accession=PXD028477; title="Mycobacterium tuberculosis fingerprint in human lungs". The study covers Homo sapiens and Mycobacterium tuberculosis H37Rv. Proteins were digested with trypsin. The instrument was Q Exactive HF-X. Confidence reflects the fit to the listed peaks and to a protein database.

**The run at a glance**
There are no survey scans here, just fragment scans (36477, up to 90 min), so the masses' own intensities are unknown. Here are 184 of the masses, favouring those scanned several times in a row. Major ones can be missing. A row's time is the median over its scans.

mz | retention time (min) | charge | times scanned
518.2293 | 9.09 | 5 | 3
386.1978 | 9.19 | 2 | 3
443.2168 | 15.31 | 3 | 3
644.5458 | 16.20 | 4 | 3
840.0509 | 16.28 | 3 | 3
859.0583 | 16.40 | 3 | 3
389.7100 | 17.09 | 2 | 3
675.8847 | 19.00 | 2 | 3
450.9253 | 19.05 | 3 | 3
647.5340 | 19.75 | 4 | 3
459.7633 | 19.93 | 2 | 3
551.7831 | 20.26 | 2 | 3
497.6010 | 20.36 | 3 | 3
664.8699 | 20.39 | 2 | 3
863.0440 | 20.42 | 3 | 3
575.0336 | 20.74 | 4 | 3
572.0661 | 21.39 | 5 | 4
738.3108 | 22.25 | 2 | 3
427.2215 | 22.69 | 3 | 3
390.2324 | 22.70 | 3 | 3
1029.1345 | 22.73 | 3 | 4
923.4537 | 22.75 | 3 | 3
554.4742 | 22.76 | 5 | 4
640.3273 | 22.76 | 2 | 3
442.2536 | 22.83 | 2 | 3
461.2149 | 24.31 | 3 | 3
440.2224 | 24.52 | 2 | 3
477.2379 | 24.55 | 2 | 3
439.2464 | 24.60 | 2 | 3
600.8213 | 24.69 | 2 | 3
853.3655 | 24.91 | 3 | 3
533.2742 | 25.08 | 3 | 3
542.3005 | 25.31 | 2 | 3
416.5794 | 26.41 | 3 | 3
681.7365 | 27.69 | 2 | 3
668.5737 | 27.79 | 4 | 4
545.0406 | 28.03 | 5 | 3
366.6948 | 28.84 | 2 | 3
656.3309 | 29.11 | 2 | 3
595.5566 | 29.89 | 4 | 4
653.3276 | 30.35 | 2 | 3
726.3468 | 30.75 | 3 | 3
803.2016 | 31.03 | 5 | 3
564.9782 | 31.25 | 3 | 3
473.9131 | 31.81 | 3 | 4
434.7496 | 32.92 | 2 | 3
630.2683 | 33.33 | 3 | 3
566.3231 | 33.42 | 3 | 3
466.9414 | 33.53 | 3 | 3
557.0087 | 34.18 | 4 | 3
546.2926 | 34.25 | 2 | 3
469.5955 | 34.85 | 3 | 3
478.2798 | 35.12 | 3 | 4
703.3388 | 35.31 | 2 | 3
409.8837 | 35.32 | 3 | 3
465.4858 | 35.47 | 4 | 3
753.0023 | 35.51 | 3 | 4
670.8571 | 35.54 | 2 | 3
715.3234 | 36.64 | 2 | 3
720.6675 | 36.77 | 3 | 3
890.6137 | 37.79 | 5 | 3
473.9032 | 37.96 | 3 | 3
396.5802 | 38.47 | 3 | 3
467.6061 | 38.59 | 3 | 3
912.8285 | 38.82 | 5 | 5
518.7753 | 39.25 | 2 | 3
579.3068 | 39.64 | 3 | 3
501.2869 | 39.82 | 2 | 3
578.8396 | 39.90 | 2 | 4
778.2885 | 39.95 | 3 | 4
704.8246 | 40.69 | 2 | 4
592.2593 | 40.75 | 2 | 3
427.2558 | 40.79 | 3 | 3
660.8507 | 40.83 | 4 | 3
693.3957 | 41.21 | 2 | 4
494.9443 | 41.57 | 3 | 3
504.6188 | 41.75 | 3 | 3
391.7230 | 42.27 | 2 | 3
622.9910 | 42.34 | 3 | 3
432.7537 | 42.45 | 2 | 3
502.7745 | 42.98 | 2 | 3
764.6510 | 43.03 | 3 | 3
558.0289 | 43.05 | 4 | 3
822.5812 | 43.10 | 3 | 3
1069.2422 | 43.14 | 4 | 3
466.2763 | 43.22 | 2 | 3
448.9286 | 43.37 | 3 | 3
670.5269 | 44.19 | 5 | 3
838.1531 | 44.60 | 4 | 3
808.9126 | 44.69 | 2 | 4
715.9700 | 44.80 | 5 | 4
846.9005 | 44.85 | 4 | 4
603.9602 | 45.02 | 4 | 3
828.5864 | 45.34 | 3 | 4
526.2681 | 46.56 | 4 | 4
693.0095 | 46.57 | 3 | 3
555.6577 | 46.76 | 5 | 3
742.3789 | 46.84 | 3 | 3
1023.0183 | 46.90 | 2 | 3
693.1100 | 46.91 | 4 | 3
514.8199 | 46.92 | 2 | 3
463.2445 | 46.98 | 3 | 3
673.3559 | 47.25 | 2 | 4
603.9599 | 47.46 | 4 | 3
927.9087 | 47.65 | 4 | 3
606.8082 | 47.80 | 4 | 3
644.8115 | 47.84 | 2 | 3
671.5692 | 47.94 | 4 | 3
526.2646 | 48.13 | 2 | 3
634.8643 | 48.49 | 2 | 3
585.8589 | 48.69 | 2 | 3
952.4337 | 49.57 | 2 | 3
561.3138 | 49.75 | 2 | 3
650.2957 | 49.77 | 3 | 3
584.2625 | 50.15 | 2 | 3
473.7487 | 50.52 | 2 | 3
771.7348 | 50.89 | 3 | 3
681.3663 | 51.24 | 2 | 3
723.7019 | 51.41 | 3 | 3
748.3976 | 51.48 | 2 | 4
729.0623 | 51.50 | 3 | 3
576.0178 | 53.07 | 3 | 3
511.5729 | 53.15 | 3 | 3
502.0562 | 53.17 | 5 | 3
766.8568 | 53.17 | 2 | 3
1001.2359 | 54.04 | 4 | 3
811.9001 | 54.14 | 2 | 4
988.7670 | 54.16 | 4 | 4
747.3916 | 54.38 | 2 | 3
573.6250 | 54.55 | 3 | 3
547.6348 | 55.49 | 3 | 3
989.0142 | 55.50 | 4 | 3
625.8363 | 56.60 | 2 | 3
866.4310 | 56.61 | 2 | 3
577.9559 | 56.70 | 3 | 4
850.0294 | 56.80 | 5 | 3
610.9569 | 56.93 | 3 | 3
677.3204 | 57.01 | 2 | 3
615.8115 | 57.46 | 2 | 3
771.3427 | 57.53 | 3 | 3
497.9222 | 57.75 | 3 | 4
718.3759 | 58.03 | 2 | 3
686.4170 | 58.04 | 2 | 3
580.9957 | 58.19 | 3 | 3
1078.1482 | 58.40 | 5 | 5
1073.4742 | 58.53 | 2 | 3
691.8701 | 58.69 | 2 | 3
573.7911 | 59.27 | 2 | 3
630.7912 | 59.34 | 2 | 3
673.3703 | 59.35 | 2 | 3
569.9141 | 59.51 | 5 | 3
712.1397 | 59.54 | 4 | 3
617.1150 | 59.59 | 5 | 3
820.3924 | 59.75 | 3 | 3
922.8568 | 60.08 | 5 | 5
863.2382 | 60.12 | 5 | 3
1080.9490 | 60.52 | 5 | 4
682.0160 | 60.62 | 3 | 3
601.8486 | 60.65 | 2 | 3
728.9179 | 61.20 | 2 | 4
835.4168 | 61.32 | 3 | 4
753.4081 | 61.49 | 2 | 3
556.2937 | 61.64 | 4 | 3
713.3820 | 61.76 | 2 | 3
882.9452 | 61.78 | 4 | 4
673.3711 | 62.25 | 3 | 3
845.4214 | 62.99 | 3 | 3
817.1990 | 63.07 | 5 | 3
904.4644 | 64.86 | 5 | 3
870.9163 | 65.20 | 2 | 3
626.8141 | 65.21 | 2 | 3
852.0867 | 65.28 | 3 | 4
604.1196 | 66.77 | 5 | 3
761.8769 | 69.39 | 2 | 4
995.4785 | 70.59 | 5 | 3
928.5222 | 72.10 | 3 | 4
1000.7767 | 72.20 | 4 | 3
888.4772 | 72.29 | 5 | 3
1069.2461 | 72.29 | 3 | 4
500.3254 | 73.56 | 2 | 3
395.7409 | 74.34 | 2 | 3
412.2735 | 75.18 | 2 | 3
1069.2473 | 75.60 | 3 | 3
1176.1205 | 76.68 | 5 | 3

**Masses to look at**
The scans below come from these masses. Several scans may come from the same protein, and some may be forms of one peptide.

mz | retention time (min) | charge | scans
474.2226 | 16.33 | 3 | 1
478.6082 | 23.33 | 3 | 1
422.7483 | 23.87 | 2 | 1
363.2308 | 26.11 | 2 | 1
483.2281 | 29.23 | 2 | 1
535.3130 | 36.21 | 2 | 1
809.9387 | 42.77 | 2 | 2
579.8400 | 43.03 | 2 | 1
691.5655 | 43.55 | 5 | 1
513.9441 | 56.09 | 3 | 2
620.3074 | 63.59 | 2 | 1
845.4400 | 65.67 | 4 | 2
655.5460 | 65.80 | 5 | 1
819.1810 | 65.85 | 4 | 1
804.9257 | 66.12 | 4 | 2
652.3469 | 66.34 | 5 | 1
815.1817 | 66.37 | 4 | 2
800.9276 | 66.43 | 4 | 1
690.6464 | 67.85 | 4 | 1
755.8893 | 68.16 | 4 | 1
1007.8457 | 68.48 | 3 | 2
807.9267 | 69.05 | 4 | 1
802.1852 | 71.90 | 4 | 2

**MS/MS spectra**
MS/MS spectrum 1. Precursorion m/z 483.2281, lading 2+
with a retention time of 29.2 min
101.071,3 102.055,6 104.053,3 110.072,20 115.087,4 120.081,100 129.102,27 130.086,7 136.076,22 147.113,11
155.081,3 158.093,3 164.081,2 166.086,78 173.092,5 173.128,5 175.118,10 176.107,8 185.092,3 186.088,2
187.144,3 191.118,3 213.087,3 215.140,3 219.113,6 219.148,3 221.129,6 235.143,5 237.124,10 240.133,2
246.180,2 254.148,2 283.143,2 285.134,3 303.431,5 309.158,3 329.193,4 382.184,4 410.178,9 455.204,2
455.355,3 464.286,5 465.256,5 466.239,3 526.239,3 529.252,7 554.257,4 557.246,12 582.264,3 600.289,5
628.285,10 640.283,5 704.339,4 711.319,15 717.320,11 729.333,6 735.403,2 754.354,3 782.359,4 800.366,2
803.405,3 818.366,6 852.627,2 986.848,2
Assignments: 166.09 is y1, 237.12 is y2, 186.09 is b2, 410.18 is b4, 557.25 is b5, 628.29 is b6, 729.33 is b7, 800.37 is b8, 219.11 is y2-H2O, 711.32 is b7-H2O, 782.36 is b8-H2O, 158.09 is a2, 382.18 is a4, 529.25 is a5, 600.29 is a6, 155.08 is int. AT-H2O, 173.09 is int. AT, 285.13 is int. HF, 110.07 is imm. H, 120.08 is imm. F
First choice: ANSHFATAF
Estimated probability: 0.99
Competing matches: nothing close

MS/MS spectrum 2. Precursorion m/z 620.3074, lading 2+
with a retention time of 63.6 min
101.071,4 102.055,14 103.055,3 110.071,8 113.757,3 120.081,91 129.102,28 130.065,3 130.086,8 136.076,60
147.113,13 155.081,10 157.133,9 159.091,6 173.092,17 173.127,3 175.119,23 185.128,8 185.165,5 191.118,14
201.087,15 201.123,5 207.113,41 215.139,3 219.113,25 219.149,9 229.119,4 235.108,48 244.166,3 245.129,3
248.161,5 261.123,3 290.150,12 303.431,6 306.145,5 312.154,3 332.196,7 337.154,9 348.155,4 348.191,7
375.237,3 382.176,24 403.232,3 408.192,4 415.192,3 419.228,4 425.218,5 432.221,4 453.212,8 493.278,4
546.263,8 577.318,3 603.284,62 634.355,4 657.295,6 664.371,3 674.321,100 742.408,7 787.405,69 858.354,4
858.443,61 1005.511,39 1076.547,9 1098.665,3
Assignments: 175.12 is y1, 432.22 is y3, 546.26 is y4, 603.28 is y5, 674.32 is y6, 787.41 is y7, 858.44 is y8, 1005.51 is y9, 1076.55 is y10, 235.11 is b2, 382.18 is b3, 453.21 is b4, 415.19 is y3-NH3, 657.30 is y6-NH3, 207.11 is a2, 425.22 is a4, 157.13 is int. AL-CO, 185.13 is int. AL, 191.12 is int. AF-CO, 219.11 is int. AF, 290.15 is int. AFA, 332.20 is int. FAL, 403.23 is int. AFAL, 101.07 is imm. Q, 102.06 is imm. E, 120.08 is imm. F, 136.08 is imm. Y
First choice: YAFALAGNQER
Estimated probability: 0.99
Competing matches: nothing close

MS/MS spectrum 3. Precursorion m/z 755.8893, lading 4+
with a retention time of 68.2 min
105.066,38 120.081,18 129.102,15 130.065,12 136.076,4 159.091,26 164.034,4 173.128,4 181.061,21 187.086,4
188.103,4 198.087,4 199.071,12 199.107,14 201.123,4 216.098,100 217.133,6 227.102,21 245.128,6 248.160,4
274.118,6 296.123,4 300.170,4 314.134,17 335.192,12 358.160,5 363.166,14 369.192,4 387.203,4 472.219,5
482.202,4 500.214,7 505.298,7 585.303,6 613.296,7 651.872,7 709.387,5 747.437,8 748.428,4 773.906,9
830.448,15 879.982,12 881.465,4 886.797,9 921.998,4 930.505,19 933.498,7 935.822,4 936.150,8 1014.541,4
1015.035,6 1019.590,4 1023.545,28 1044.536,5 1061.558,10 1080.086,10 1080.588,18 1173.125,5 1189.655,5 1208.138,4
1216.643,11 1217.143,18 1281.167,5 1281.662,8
Assignments: 248.16 is y2, 335.19 is y3, 505.30 is y5, 747.44 is y7, 933.50 is y9, 1061.56 is y10, 1189.66 is y11, 651.87 is y12^2, 709.39 is y13^2, 773.91 is y14^2, 830.45 is y15^2, 879.98 is y16^2, 930.51 is y17^2, 1023.55 is y18^2, 1080.09 is y19^2, 1173.13 is y20^2, 1216.64 is y21^2, 1281.17 is y22^2, 886.80 is y23^3, 935.82 is y24^3, 216.10 is b2, 363.17 is b3, 129.10 is y1-H2O, 922.00 is y17-NH3^2, 1014.54 is y18-H2O^2, 1015.04 is y18-NH3^2, 1208.14 is y21-NH3^2, 198.09 is b2-H2O, 199.07 is b2-NH3, 188.10 is a2, 173.13 is int. TV-CO, 199.11 is int. PE-CO, 201.12 is int. TV, 217.13 is int. FP-CO, 227.10 is int. PE, 245.13 is int. FP, 274.12 is int. SW, 296.12 is int. PES-H2O, 300.17 is int. WL, 314.13 is int. PES, 358.16 is int. IED, 369.19 is int. SWL-H2O, 387.20 is int. SWL, 500.21 is int. PESW, 613.30 is int. PESWL, 120.08 is imm. F, 159.09 is imm. W, 936.15 is y24^3 M+1, 1080.59 is y19^2 M+1, 1217.14 is y21^2 M+1, 1281.66 is y22^2 M+1
First choice: SQFPESWLWTVIEDLKQADKNGISTK
Estimated probability: 0.99
Competing matches: nothing close

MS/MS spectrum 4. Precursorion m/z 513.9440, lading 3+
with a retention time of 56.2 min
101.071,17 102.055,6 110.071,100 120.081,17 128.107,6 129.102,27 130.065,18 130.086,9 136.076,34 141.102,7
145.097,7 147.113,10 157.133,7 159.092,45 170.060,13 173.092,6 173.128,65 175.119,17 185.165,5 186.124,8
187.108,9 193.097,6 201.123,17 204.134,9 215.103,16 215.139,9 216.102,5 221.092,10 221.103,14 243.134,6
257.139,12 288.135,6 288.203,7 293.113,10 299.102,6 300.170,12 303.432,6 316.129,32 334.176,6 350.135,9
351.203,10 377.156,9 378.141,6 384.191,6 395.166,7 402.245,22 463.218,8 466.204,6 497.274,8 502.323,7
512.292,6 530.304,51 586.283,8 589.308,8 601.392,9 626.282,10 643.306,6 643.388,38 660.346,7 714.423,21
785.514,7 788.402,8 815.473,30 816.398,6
Assignments: 175.12 is y1, 288.20 is y2, 402.25 is y3, 530.30 is y4, 643.39 is y5, 714.42 is y6, 815.47 is y7, 334.18 is b3, 463.22 is b4, 626.28 is b5, 512.29 is y4-H2O, 257.14 is y4-NH3^2, 350.14 is int. GYE, 101.07 is imm. Q, 102.06 is imm. E, 136.08 is imm. Y
First choice: LGYEYVTALQNLR
Estimated probability: 0.99
Competing matches: nothing close

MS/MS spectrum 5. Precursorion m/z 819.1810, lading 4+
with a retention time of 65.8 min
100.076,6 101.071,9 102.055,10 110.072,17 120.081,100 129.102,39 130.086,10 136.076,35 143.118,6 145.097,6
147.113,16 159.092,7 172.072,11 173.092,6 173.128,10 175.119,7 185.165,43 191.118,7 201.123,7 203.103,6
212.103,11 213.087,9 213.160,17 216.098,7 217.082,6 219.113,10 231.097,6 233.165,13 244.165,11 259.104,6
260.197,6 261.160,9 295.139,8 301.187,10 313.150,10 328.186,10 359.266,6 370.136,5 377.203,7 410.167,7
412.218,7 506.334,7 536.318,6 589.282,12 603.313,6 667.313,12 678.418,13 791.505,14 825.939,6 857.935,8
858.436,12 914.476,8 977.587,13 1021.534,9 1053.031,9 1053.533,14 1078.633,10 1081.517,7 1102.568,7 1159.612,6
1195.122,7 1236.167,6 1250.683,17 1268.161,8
Assignments: 147.11 is y1, 667.31 is y5, 857.94 is y13^2, 914.48 is y14^2, 1053.03 is y16^2, 1102.57 is y17^2, 1268.16 is y20^2, 213.16 is b2, 328.19 is b3, 129.10 is y1-H2O, 130.09 is y1-NH3, 603.31 is y5-CH4SO, 825.94 is y13-CH4SO^2, 1236.17 is y20-CH4SO^2, 185.17 is a2, 295.14 is int. PNT-H2O, 313.15 is int. PNT, 412.22 is int. PNTV, 102.06 is imm. E, 120.08 is imm. F, 136.08 is imm. Y, 159.09 is imm. W, 858.44 is y13^2 M+1, 1053.53 is y16^2 M+1
First choice: VLDPNTVFALVNYISFK[Carbamidomethyl]GKWEKPFEM[Oxidation]K
Estimated probability: 0.10
Competing matches: VLDPNTVFALVNYISFKGK[Carbamidomethyl]WEKPFEM[Oxidation]K (0.10); VLDPNTVFALVNYISFKGKWEK[Carbamidomethyl]PFEM[Oxidation]K (0.10); something unlisted (0.70)

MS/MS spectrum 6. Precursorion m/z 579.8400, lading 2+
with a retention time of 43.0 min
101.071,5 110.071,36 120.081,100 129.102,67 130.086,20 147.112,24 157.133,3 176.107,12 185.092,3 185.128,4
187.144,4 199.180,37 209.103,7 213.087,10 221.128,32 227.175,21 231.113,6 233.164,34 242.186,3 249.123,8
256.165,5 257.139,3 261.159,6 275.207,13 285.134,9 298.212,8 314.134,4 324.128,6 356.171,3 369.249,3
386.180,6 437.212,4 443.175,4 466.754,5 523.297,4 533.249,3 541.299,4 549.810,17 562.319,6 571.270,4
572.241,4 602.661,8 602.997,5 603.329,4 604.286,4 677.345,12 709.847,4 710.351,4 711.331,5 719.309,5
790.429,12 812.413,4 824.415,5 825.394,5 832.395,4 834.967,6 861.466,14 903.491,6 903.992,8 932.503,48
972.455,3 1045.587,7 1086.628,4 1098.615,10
Assignments: 147.11 is y1, 275.21 is y2, 562.32 is y5, 677.35 is y6, 790.43 is y7, 861.47 is y8, 932.50 is y9, 466.75 is y9^2, 1045.59 is y10, 523.30 is y10^2, 227.18 is b2, 298.21 is b3, 369.25 is b4, 129.10 is y1-H2O, 130.09 is y1-NH3, 199.18 is a2, 256.17 is int. LAA
First choice: ILAAIDEASKK
Estimated probability: 0.99
Competing matches: nothing close

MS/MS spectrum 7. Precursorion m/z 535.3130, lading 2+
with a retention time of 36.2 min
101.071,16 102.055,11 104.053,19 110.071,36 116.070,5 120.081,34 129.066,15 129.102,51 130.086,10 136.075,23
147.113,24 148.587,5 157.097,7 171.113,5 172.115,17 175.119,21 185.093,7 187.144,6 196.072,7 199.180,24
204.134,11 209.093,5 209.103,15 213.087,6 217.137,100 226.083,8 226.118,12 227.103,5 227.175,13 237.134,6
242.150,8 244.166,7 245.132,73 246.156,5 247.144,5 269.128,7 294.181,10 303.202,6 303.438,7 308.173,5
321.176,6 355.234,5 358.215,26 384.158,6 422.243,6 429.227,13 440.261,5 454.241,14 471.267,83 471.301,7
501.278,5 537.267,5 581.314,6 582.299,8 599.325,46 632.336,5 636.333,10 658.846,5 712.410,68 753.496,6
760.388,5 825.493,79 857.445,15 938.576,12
Assignments: 175.12 is y1, 246.16 is y2, 471.27 is y4, 599.33 is y5, 712.41 is y6, 825.49 is y7, 938.58 is y8, 245.13 is b2, 358.22 is b3, 471.30 is b4, 454.24 is y4-NH3, 582.30 is y5-NH3, 217.14 is a2, 199.18 is int. LL-CO, 226.12 is int. QP, 227.18 is int. LL, 242.15 is int. LQ, 355.23 is int. LLQ, 101.07 is imm. Q, 104.05 is imm. M
First choice: MLLLQPQAR
Estimated probability: 0.99
Competing matches: nothing close
Likely co-fragmented peptide: AHVGKPAPEFQATAVVDGAFK [z=4] - 147.11 is y1, 209.10 is b2, 294.18 is y2, 308.17 is b3, 422.24 is y4, 537.27 is y5, 636.33 is y6

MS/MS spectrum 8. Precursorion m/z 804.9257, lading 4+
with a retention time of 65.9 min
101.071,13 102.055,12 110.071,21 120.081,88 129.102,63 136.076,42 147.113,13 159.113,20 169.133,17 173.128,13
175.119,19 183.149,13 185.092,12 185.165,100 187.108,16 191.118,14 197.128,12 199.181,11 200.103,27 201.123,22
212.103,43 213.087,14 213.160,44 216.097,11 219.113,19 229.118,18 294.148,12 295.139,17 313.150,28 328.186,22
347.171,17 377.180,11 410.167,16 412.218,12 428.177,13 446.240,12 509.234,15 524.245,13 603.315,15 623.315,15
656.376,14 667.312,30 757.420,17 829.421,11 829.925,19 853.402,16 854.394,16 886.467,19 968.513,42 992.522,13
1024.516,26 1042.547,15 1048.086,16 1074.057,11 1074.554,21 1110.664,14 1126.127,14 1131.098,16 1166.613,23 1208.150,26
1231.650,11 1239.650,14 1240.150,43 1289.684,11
Assignments: 147.11 is y1, 294.15 is y2, 667.31 is y5, 829.42 is y13^2, 1024.52 is y16^2, 1074.06 is y17^2, 1239.65 is y20^2, 213.16 is b2, 328.19 is b3, 886.47 is b8, 129.10 is y1-H2O, 603.32 is y5-CH4SO, 1231.65 is y10-CH4SO, 992.52 is y16-CH4SO^2, 185.17 is a2, 295.14 is int. PNT-H2O, 313.15 is int. PNT, 377.18 is int. VNY, 412.22 is int. PNTV, 428.18 is int. DPNT, 102.06 is imm. E, 120.08 is imm. F, 136.08 is imm. Y, 829.93 is y13^2 M+1, 1074.55 is y17^2 M+1
First choice: VLDPNTVFALVNYISFKGKWEKPFEM[Oxidation]K
Estimated probability: 0.90
Competing matches: nothing close

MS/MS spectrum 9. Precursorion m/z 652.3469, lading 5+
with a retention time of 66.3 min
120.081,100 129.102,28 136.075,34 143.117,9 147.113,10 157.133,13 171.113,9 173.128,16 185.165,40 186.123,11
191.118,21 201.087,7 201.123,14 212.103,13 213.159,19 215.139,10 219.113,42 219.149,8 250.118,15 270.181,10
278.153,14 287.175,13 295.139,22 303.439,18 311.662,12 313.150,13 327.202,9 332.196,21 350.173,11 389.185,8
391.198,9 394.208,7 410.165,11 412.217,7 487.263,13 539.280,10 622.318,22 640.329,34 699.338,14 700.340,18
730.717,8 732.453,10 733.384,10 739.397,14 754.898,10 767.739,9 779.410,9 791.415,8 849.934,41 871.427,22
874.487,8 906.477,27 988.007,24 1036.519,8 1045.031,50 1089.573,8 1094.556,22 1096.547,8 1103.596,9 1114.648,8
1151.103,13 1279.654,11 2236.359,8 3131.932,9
Against scan 8, the neutral mass is about 41.02 Da heavier. Recurring here: that scan's b2 and y1. Moved by the same mass, divided by the ion's charge: that scan's y13^2 to 849.93, y16^2 to 1045.03, y17^2 to 1094.56.
Assignments: 147.11 is y1, 278.15 is y2, 779.41 is y6, 1279.65 is y10, 849.93 is y13^2, 906.48 is y14^2, 988.01 is y15^2, 1045.03 is y16^2, 1094.56 is y17^2, 1151.10 is y18^2, 767.74 is y18^3, 791.42 is y19^3, 213.16 is b2, 539.28 is b5, 640.33 is b6, 739.40 is b7, 129.10 is y1-H2O, 389.19 is y3-H2O, 1036.52 is y16-NH3^2, 622.32 is b6-H2O, 185.17 is a2, 173.13 is int. TV-CO, 186.12 is int. GK, 191.12 is int. FA-CO, 201.12 is int. TV, 212.10 is int. PN, 219.11 is int. FA, 295.14 is int. PNT-H2O, 313.15 is int. PNT, 327.20 is int. LVN, 332.20 is int. FAL, 391.20 is int. NYI, 412.22 is int. PNTV, 120.08 is imm. F, 136.08 is imm. Y
First choice: VLDPNTVFALVNYISFK[Carbamidomethyl]GKWEKPFEMK
Estimated probability: 0.55
Competing matches: VLDPNTVFALVNYISFKGK[Carbamidomethyl]WEKPFEMK (0.15); something unlisted (0.30)

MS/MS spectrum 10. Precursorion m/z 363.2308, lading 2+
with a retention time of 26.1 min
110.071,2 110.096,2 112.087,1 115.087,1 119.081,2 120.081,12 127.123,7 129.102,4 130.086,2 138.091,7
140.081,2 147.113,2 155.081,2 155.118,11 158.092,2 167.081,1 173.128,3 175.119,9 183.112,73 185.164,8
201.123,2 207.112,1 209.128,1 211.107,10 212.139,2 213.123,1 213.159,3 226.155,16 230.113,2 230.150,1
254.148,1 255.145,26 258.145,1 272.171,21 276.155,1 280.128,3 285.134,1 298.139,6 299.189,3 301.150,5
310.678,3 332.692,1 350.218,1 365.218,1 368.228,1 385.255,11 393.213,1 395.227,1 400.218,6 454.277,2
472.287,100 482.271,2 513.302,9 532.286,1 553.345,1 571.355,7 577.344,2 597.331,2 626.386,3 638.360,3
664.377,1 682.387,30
Assignments: 147.11 is y1, 301.15 is y3, 400.22 is y4, 513.30 is y5, 626.39 is y6, 213.16 is b2, 129.10 is y1-H2O, 130.09 is y1-NH3, 185.16 is a2
First choice: VLLVD[Dehydrated]GK
Estimated probability: 0.40
Competing matches: something unlisted (0.60)

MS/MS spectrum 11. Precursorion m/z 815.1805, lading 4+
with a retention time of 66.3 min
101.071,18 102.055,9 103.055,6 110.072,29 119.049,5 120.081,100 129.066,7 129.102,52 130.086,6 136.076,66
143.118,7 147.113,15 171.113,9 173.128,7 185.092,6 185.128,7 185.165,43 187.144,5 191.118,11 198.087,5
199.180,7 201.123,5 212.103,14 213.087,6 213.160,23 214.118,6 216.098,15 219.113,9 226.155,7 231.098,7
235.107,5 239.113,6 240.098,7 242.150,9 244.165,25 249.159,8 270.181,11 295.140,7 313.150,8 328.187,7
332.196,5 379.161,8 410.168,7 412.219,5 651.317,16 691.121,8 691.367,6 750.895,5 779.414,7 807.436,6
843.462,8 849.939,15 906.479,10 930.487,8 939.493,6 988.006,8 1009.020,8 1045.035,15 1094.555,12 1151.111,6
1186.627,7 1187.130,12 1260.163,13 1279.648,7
Against scan 8, the neutral mass is about 41.02 Da heavier. The peaks in common include scan 8's b2, b3 and y1. Moved by the same mass, divided by the ion's charge: that scan's y13^2 to 849.94, y16^2 to 1045.04, y20^2 to 1260.16.
Assignments: 147.11 is y1, 651.32 is y5, 779.41 is y6, 1279.65 is y10, 849.94 is y13^2, 906.48 is y14^2, 988.01 is y15^2, 1045.04 is y16^2, 1151.11 is y18^2, 1186.63 is y19^2, 1260.16 is y20^2, 213.16 is b2, 328.19 is b3, 129.10 is y1-H2O, 130.09 is y1-NH3, 939.49 is b9-H2O, 185.17 is a2, 173.13 is int. TV-CO, 185.09 is int. DP-CO, 185.13 is int. AL, 191.12 is int. FA-CO, 198.09 is int. NT-H2O, 201.12 is int. TV, 212.10 is int. PN, 213.09 is int. DP, 214.12 is int. VN, 216.10 is int. NT, 219.11 is int. FA, 226.16 is int. KP, 235.11 is int. SF, 295.14 is int. PNT-H2O, 313.15 is int. PNT, 332.20 is int. FAL, 412.22 is int. PNTV, 102.06 is imm. E, 120.08 is imm. F, 136.08 is imm. Y, 1187.13 is y19^2 M+1
First choice: VLDPNTVFALVNYISFK[Carbamidomethyl]GKWEKPFEMK
Estimated probability: 0.50
Competing matches: VLDPNTVFALVNYISFKGK[Carbamidomethyl]WEKPFEMK (0.15); something unlisted (0.35)

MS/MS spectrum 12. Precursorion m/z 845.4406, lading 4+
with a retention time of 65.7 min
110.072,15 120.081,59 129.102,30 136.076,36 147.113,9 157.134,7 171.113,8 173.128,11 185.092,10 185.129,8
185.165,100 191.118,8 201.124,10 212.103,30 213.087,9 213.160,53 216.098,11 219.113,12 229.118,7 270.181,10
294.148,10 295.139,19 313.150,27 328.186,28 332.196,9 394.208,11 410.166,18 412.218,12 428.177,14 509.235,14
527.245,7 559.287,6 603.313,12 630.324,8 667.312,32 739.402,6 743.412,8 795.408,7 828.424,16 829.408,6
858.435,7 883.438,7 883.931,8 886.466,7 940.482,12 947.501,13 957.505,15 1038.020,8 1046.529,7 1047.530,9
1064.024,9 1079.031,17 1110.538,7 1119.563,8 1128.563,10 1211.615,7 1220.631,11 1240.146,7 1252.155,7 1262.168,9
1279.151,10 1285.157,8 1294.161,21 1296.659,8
Assignments: 147.11 is y1, 294.15 is y2, 212.10 is y3^2, 667.31 is y5, 795.41 is y6, 1110.54 is y8, 1211.62 is y18^2, 947.50 is y22^3, 213.16 is b2, 328.19 is b3, 739.40 is b7, 886.47 is b8, 957.51 is b9, 129.10 is y1-H2O, 603.31 is y5-CH4SO, 1046.53 is y8-CH4SO, 1220.63 is y9-H2O, 940.48 is b9-NH3, 185.17 is a2, 157.13 is int. AL-CO, 173.13 is int. TV-CO, 185.09 is int. DP-CO, 185.13 is int. AL, 191.12 is int. FA-CO, 201.12 is int. TV, 213.09 is int. DP, 216.10 is int. NT, 219.11 is int. FA, 229.12 is int. LD, 295.14 is int. PNT-H2O, 313.15 is int. PNT, 332.20 is int. FAL, 412.22 is int. PNTV, 428.18 is int. DPNT, 559.29 is int. PNTVF, 630.32 is int. PNTVFA, 120.08 is imm. F, 136.08 is imm. Y
First choice: VLDPNTVFALVNYISFK[Hex]GKWEKPFEM[Oxidation]K
Estimated probability: 0.20
Competing matches: VLDPNTVFALVNYISFKGK[Hex]WEKPFEM[Oxidation]K (0.15); something unlisted (0.65)

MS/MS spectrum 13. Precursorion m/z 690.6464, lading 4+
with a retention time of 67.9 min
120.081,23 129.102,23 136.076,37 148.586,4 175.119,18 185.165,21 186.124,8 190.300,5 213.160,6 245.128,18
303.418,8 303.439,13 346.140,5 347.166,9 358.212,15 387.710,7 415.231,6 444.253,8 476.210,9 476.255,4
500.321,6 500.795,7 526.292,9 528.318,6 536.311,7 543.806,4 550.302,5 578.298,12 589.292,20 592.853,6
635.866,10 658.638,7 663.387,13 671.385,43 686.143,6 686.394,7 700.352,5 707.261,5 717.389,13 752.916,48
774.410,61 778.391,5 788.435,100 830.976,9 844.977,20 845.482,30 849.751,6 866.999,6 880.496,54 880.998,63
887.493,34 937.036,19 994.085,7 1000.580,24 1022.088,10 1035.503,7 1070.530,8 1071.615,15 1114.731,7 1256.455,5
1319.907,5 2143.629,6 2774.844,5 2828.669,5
Assignments: 175.12 is y1, 347.17 is y3, 476.21 is y4, 589.29 is y5, 717.39 is y6, 774.41 is y7, 387.71 is y7^2, 887.49 is y8, 444.25 is y8^2, 1000.58 is y9, 500.80 is y9^2, 1071.62 is y10, 536.31 is y10^2, 592.85 is y11^2, 543.81 is b9^2, 635.87 is b11^2, 671.39 is b12^2, 752.92 is b13^2, 788.44 is b14^2, 844.98 is b15^2, 880.50 is b16^2, 937.04 is b17^2, 1022.09 is b19^2, 686.14 is prec-H2O^4, 686.39 is prec-NH3^4, 186.12 is int. GK, 136.08 is imm. Y, 845.48 is b15^2 M+1, 881.00 is b16^2 M+1
First choice: ELRRPYTVAIAAYALALLGKLEGDR
Estimated probability: 0.99
Competing matches: nothing close

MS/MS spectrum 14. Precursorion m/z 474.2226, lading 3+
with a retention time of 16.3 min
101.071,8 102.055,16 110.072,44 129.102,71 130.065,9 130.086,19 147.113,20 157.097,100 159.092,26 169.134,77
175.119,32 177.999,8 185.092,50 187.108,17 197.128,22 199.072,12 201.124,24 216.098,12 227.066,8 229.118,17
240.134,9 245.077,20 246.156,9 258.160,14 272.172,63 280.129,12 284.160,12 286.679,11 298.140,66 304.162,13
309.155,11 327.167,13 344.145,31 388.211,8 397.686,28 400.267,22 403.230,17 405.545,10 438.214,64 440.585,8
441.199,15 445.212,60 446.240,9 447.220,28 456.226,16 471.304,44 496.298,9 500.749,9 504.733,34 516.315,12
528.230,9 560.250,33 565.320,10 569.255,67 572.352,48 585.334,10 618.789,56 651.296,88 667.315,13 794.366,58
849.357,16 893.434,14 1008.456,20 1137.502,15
Assignments: 175.12 is y1, 272.17 is y2, 400.27 is y3, 471.30 is y4, 572.35 is y5, 286.68 is y5^2, 794.37 is y6, 397.69 is y6^2, 893.43 is y7, 447.22 is y7^2, 1008.46 is y8, 504.73 is y8^2, 1137.50 is y9, 569.26 is y9^2, 618.79 is y10^2, 667.32 is y11^2, 445.21 is y11^3, 185.09 is b2, 284.16 is b3, 528.23 is b5, 438.21 is y7-H2O^2, 560.25 is y9-H2O^2, 157.10 is a2, 169.13 is int. PV-CO, 197.13 is int. PV, 201.12 is int. VE-CO, 227.07 is int. ED-H2O, 229.12 is int. VE, 245.08 is int. ED, 344.15 is int. VED, 441.20 is int. PVED, 102.06 is imm. E
First choice: SPVEDVC[Cysteinyl]TAKPR
Estimated probability: 0.90
Competing matches: nothing close

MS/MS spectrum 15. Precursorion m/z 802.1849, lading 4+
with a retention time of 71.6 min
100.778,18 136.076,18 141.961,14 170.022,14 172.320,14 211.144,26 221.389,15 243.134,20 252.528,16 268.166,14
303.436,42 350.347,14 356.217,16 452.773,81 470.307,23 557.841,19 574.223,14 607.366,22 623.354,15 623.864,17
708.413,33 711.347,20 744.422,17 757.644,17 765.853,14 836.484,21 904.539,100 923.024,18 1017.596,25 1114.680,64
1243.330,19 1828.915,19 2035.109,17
Assignments: 470.31 is y4, 607.37 is y5, 708.41 is y6, 904.54 is y8, 452.77 is y8^2, 1114.68 is y10, 557.84 is y10^2, 623.35 is y11^2, 744.42 is y13^2, 836.48 is y15^2, 211.14 is int. PL, 243.13 is int. LE, 356.22 is int. LLE, 136.08 is imm. Y
First choice: GGVDDEVTLSAYITIALLEMPLPVTHPVVR
Estimated probability: 0.90
Competing matches: nothing close

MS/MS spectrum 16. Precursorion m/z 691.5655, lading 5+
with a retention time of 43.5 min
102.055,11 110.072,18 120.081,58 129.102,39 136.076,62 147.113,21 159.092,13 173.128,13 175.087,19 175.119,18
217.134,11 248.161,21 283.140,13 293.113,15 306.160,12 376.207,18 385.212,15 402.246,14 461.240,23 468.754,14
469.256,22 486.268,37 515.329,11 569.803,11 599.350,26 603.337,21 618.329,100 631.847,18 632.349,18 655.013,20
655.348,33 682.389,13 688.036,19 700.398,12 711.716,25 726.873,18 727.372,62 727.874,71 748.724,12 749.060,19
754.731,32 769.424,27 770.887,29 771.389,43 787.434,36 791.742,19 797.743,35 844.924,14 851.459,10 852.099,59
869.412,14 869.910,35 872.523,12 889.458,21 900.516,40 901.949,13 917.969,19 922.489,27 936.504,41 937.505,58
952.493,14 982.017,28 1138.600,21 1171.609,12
Assignments: 175.12 is y1, 603.34 is y9^2, 889.46 is y14^2, 982.02 is y15^2, 655.01 is y15^3, 688.04 is y16^3, 711.72 is y17^3, 754.73 is y18^3, 797.74 is y19^3, 852.10 is y20^3, 952.49 is y23^3, 486.27 is b4, 599.35 is b5, 700.40 is b6, 787.43 is b7, 900.52 is b8, 682.39 is b6-H2O, 769.42 is b7-H2O, 385.21 is b7-H2O^2, 872.52 is a8, 102.06 is imm. E, 110.07 is imm. H, 136.08 is imm. Y, 159.09 is imm. W, 655.35 is y15^3 M+1
First choice: RTEVLTSLYEEAVK[Carbamidomethyl]EDNTIHWTRPQKPR
Estimated probability: 0.25
Competing matches: RTEVLTSLYEEAVKEDNTIH[Carbamidomethyl]WTRPQKPR (0.25); RTEVLTSLYEEAVKEDNTIHWTRPQK[Carbamidomethyl]PR (0.10); RTEVLTSLYEEAVKE[Carbamidomethyl]DNTIHWTRPQKPR (0.05); something unlisted (0.35)

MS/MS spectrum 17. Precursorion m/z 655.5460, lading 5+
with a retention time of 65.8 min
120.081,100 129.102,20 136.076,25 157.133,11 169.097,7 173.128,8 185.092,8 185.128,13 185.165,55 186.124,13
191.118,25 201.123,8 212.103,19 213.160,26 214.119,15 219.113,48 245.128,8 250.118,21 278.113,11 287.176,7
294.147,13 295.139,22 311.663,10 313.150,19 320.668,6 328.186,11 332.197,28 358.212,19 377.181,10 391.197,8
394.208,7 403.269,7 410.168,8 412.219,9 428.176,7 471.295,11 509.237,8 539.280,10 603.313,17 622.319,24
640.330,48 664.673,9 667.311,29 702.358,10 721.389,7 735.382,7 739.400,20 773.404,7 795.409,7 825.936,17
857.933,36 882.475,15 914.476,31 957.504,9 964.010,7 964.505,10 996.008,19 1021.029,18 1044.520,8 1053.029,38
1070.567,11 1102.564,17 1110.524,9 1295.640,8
Relative to scan 8, this peptide measures about 57.02 Da heavier. Recurring here: that scan's b2, b3, y2 and y5. Moved by the same mass, divided by the ion's charge: scan 8's y13^2 to 857.93, y16^2 to 1053.03, y17^2 to 1102.56.
Assignments: 294.15 is y2, 212.10 is y3^2, 667.31 is y5, 795.41 is y6, 1110.52 is y8, 1295.64 is y10, 857.93 is y13^2, 914.48 is y14^2, 996.01 is y15^2, 1053.03 is y16^2, 702.36 is y16^3, 1102.56 is y17^2, 735.38 is y17^3, 213.16 is b2, 328.19 is b3, 539.28 is b5, 640.33 is b6, 739.40 is b7, 957.50 is b9, 129.10 is y1-H2O, 603.31 is y5-CH4SO, 825.94 is y13-CH4SO^2, 882.48 is y14-CH4SO^2, 964.01 is y15-CH4SO^2, 1021.03 is y16-CH4SO^2, 1044.52 is y16-NH3^2, 1070.57 is y17-CH4SO^2, 622.32 is b6-H2O, 721.39 is b7-H2O, 185.17 is a2, 157.13 is int. AL-CO, 173.13 is int. TV-CO, 185.13 is int. AL, 186.12 is int. GK, 191.12 is int. FA-CO, 201.12 is int. TV, 214.12 is int. VN, 219.11 is int. FA, 245.13 is int. PF, 250.12 is int. NY-CO, 278.11 is int. NY, 295.14 is int. PNT-H2O, 313.15 is int. PNT, 332.20 is int. FAL, 377.18 is int. VNY, 391.20 is int. NYI, 412.22 is int. PNTV, 428.18 is int. DPNT, 120.08 is imm. F, 136.08 is imm. Y, 964.51 is y15-CH4SO^2 M+1
First choice: VLDPNTVFALVNYISFK[Carbamidomethyl]GKWEKPFEM[Oxidation]K
Estimated probability: 0.55
Competing matches: VLDPNTVFALVNYISFKGK[Carbamidomethyl]WEKPFEM[Oxidation]K (0.15); something unlisted (0.30)

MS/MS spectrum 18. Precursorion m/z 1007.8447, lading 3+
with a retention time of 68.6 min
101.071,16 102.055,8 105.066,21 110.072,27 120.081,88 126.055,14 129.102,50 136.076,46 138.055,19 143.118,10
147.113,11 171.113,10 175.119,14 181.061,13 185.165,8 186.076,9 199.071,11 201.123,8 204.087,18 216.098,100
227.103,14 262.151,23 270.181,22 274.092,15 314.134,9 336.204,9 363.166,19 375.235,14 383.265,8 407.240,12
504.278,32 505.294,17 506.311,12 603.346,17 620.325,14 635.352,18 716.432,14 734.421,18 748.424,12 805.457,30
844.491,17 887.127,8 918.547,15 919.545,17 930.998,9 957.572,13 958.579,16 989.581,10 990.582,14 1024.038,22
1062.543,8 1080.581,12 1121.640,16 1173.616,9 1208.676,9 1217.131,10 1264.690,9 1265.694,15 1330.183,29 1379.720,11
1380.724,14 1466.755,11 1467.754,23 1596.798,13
Compared with scan 3, the neutral mass is about 0.98 Da heavier. Shared peaks include that scan's b2, b3 and y5. Moved by the same mass, divided by the ion's charge: scan 3's y7 to 748.42, y10 to 1062.54, y17^2 to 931.00, y18^2 to 1024.04, y19^2 to 1080.58.
Assignments: 147.11 is y1, 505.29 is y5, 620.33 is y6, 748.42 is y7, 1062.54 is y10, 931.00 is y17^2, 1024.04 is y18^2, 1080.58 is y19^2, 1173.62 is y20^2, 1217.13 is y21^2, 1330.18 is y23^2, 887.13 is y23^3, 1467.75 is y25^2, 216.10 is b2, 363.17 is b3, 129.10 is y1-H2O, 199.07 is b2-NH3, 314.13 is int. PES, 101.07 is imm. Q, 102.06 is imm. E, 120.08 is imm. F
First choice: SQFPESWLWTVIEDLKQADKN[Deamidated]GISTK
Estimated probability: 0.98
Competing matches: nothing close

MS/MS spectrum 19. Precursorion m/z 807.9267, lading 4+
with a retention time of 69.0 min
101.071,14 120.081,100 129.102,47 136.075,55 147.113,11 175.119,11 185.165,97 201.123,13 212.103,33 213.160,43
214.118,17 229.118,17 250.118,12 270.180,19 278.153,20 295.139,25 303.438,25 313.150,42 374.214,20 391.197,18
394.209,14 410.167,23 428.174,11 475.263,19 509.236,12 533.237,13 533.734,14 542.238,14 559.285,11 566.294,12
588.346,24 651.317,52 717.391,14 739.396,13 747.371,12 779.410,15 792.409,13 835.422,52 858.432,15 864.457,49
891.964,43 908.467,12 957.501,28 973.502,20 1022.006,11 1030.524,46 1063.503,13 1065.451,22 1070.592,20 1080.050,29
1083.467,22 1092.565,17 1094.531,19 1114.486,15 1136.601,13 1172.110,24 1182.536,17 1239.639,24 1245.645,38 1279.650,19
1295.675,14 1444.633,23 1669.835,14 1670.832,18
Against scan 8, the neutral mass is about 12.00 Da heavier. Recurring here: scan 8's b2 and y1. Moved by the same mass, divided by the ion's charge: scan 8's y13^2 to 835.42, y16^2 to 1030.52, y17^2 to 1080.05, y20^2 to 1245.65.
Assignments: 147.11 is y1, 278.15 is y2, 651.32 is y5, 779.41 is y6, 1094.53 is y8, 1279.65 is y10, 1669.84 is y13, 835.42 is y13^2, 891.96 is y14^2, 973.50 is y15^2, 1030.52 is y16^2, 1080.05 is y17^2, 1136.60 is y18^2, 1172.11 is y19^2, 1245.65 is y20^2, 213.16 is b2, 739.40 is b7, 957.50 is b9, 1070.59 is b10, 129.10 is y1-H2O, 1022.01 is y16-NH3^2, 185.17 is a2, 201.12 is int. TV, 212.10 is int. PN, 214.12 is int. VN, 229.12 is int. LD, 295.14 is int. PNT-H2O, 313.15 is int. PNT, 391.20 is int. NYI, 428.17 is int. DPNT, 559.29 is int. PNTVF, 120.08 is imm. F, 136.08 is imm. Y, 1670.83 is y13 M+1
First choice: VLDPNTVFALVNYIS[Formyl]FKGKWEKPFEMK
Estimated probability: 0.65
Competing matches: VLDPNTVFALVNYISFK[Formyl]GKWEKPFEMK (0.20); something unlisted (0.15)

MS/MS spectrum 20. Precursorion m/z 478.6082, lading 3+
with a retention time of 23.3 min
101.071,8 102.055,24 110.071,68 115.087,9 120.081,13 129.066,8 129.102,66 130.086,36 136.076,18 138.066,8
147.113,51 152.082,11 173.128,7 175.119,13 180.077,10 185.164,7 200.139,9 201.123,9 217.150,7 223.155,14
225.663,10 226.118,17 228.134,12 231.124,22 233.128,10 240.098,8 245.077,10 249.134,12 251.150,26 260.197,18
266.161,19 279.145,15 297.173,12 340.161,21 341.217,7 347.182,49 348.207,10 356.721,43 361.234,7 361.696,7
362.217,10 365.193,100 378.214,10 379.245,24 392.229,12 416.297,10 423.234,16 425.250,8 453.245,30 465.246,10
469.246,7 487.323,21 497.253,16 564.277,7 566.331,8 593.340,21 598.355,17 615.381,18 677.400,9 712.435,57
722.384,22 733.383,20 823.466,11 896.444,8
Assignments: 147.11 is y1, 260.20 is y2, 487.32 is y4, 615.38 is y5, 712.44 is y6, 356.72 is y6^2, 266.16 is b2, 379.25 is b3, 593.34 is b5, 297.17 is b5^2, 722.38 is b6, 361.70 is b6^2, 129.10 is y1-H2O, 130.09 is y1-NH3, 598.36 is y5-NH3, 348.21 is y6-NH3^2, 823.47 is y7-H2O, 249.13 is b2-NH3, 361.23 is b3-H2O, 362.22 is b3-NH3, 465.25 is b8-H2O^2, 200.14 is int. NL-CO, 223.16 is int. HL-CO, 226.12 is int. PQ, 228.13 is int. NL, 245.08 is int. DE, 251.15 is int. HL, 340.16 is int. PQN, 341.22 is int. NLI, 453.25 is int. PQNL, 566.33 is int. PQNLI, 101.07 is imm. Q, 102.06 is imm. E, 110.07 is imm. H
First choice: KHLVDEPQNLIK
Estimated probability: 0.99
Competing matches: nothing close

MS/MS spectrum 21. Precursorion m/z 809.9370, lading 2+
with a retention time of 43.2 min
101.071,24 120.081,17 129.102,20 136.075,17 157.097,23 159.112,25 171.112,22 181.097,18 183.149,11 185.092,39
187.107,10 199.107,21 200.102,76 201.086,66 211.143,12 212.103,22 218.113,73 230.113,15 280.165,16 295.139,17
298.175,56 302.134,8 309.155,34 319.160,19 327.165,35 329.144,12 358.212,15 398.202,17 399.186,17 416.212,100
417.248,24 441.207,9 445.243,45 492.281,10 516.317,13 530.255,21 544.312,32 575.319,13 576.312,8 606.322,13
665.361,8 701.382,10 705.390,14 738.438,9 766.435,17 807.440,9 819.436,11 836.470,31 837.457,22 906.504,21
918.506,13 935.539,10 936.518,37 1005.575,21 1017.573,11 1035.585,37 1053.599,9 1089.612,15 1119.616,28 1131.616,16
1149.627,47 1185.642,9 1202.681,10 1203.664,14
Assignments: 218.11 is y2, 319.16 is y3, 416.21 is y4, 530.26 is y5, 185.09 is b2, 298.18 is b3, 445.24 is b4, 544.31 is b5, 1089.61 is b9, 1203.66 is b10, 701.38 is b12^2, 200.10 is y2-H2O, 201.09 is y2-NH3, 302.13 is y3-NH3, 398.20 is y4-H2O, 399.19 is y4-NH3, 280.17 is b3-H2O, 1185.64 is b10-H2O, 157.10 is a2, 417.25 is a4, 516.32 is a5, 171.11 is int. PT-CO, 181.10 is int. PT-H2O, 183.15 is int. PL-CO, 199.11 is int. PT, 211.14 is int. PL, 212.10 is int. NP, 230.11 is int. TQ, 309.16 is int. PTQ-H2O, 327.17 is int. PTQ, 358.21 is int. PLF, 441.21 is int. NPTQ, 101.07 is imm. Q, 120.08 is imm. F
First choice: SPLFVGK[Hex]VVNPTQA
Estimated probability: 0.90
Competing matches: nothing close

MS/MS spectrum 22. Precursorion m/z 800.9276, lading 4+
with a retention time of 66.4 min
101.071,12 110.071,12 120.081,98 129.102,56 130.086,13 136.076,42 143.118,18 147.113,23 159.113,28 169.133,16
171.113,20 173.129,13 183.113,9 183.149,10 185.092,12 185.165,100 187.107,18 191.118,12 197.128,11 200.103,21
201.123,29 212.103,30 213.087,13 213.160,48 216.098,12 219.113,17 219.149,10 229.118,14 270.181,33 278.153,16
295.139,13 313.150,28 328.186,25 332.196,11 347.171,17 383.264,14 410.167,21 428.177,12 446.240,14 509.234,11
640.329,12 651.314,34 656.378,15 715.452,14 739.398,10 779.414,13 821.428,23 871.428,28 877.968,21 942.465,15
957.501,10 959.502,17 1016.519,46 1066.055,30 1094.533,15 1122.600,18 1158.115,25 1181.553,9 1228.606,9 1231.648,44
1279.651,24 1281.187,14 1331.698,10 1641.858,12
Against scan 8, the neutral mass is about 15.99 Da lighter. Shared peaks include scan 8's b2, b3 and y1. Shifted by that mass, divided by the ion's charge: that scan's y2 to 278.15, y5 to 651.31, y13^2 to 821.43, y16^2 to 1016.52, y17^2 to 1066.06.
Assignments: 147.11 is y1, 278.15 is y2, 651.31 is y5, 779.41 is y6, 1094.53 is y8, 1279.65 is y10, 1641.86 is y13, 821.43 is y13^2, 877.97 is y14^2, 959.50 is y15^2, 1016.52 is y16^2, 1066.06 is y17^2, 1122.60 is y18^2, 1158.12 is y19^2, 1231.65 is y20^2, 1281.19 is y21^2, 1331.70 is y22^2, 213.16 is b2, 328.19 is b3, 640.33 is b6, 739.40 is b7, 957.50 is b9, 129.10 is y1-H2O, 130.09 is y1-NH3, 185.17 is a2, 173.13 is int. TV-CO, 183.11 is int. TV-H2O, 185.09 is int. DP-CO, 191.12 is int. FA-CO, 201.12 is int. TV, 212.10 is int. PN, 213.09 is int. DP, 216.10 is int. NT, 219.11 is int. FA, 229.12 is int. LD, 295.14 is int. PNT-H2O, 313.15 is int. PNT, 332.20 is int. FAL, 428.18 is int. DPNT, 120.08 is imm. F, 136.08 is imm. Y
First choice: VLDPNTVFALVNYISFKGKWEKPFEMK
Estimated probability: 0.99
Competing matches: nothing close

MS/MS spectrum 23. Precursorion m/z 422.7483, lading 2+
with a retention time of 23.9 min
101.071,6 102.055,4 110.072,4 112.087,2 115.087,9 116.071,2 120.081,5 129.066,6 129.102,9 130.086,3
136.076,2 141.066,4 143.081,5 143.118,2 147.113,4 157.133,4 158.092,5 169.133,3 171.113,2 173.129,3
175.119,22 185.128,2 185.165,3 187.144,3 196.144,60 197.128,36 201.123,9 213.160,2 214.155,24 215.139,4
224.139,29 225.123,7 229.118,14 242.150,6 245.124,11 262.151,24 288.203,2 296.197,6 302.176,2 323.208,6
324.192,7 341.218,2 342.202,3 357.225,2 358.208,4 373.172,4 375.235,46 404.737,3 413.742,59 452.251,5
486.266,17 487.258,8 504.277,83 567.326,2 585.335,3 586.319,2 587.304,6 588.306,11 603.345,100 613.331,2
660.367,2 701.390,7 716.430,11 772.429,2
Assignments: 175.12 is y1, 262.15 is y2, 375.24 is y3, 504.28 is y4, 603.35 is y5, 302.18 is y5^2, 716.43 is y6, 242.15 is b2, 341.22 is b3, 158.09 is y1-NH3, 245.12 is y2-NH3, 357.23 is y3-H2O, 358.21 is y3-NH3, 486.27 is y4-H2O, 585.34 is y5-H2O, 586.32 is y5-NH3, 224.14 is b2-H2O, 225.12 is b2-NH3, 323.21 is b3-H2O, 324.19 is b3-NH3, 452.25 is b4-H2O, 101.07 is a1, 214.16 is a2, 413.74 is prec-H2O^2, 173.13 is int. IS-CO, 185.17 is int. LV-CO, 201.12 is int. IS, 213.16 is int. LV, 229.12 is int. VE, 342.20 is int. LVE, 102.06 is imm. E, 112.09 is imm. R-NH3
First choice: QLVEISR
Estimated probability: 0.99
Competing matches: nothing close

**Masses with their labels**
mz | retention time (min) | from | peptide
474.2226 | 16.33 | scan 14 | SPVEDVC[Cysteinyl]TAKPR
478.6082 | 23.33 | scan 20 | KHLVDEPQNLIK
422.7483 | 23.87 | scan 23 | QLVEISR
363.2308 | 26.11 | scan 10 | VLLVD[Dehydrated]GK (only a guess)
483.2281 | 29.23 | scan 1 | ANSHFATAF
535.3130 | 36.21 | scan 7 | MLLLQPQAR
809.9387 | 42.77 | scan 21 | SPLFVGK[Hex]VVNPTQA
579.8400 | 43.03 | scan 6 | ILAAIDEASKK
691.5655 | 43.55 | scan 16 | RTEVLTSLYEEAVK[Carbamidomethyl]EDNTIHWTRPQKPR (only a guess)
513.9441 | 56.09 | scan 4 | LGYEYVTALQNLR
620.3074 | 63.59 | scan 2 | YAFALAGNQER
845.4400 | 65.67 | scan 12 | VLDPNTVFALVNYISFK[Hex]GKWEKPFEM[Oxidation]K (only a guess)
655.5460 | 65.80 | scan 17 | VLDPNTVFALVNYISFK[Carbamidomethyl]GKWEKPFEM[Oxidation]K (uncertain)
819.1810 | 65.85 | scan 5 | VLDPNTVFALVNYISFK[Carbamidomethyl]GKWEKPFEM[Oxidation]K (only a guess)
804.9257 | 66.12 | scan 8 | VLDPNTVFALVNYISFKGKWEKPFEM[Oxidation]K
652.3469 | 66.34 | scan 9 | VLDPNTVFALVNYISFK[Carbamidomethyl]GKWEKPFEMK (uncertain)
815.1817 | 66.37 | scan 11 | VLDPNTVFALVNYISFK[Carbamidomethyl]GKWEKPFEMK (uncertain)
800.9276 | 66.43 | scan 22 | VLDPNTVFALVNYISFKGKWEKPFEMK
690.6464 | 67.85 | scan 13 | ELRRPYTVAIAAYALALLGKLEGDR
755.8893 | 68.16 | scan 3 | SQFPESWLWTVIEDLKQADKNGISTK
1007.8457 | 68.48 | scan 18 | SQFPESWLWTVIEDLKQADKN[Deamidated]GISTK
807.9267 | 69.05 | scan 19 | VLDPNTVFALVNYIS[Formyl]FKGKWEKPFEMK (site uncertain)
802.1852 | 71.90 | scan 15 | GGVDDEVTLSAYITIALLEMPLPVTHPVVR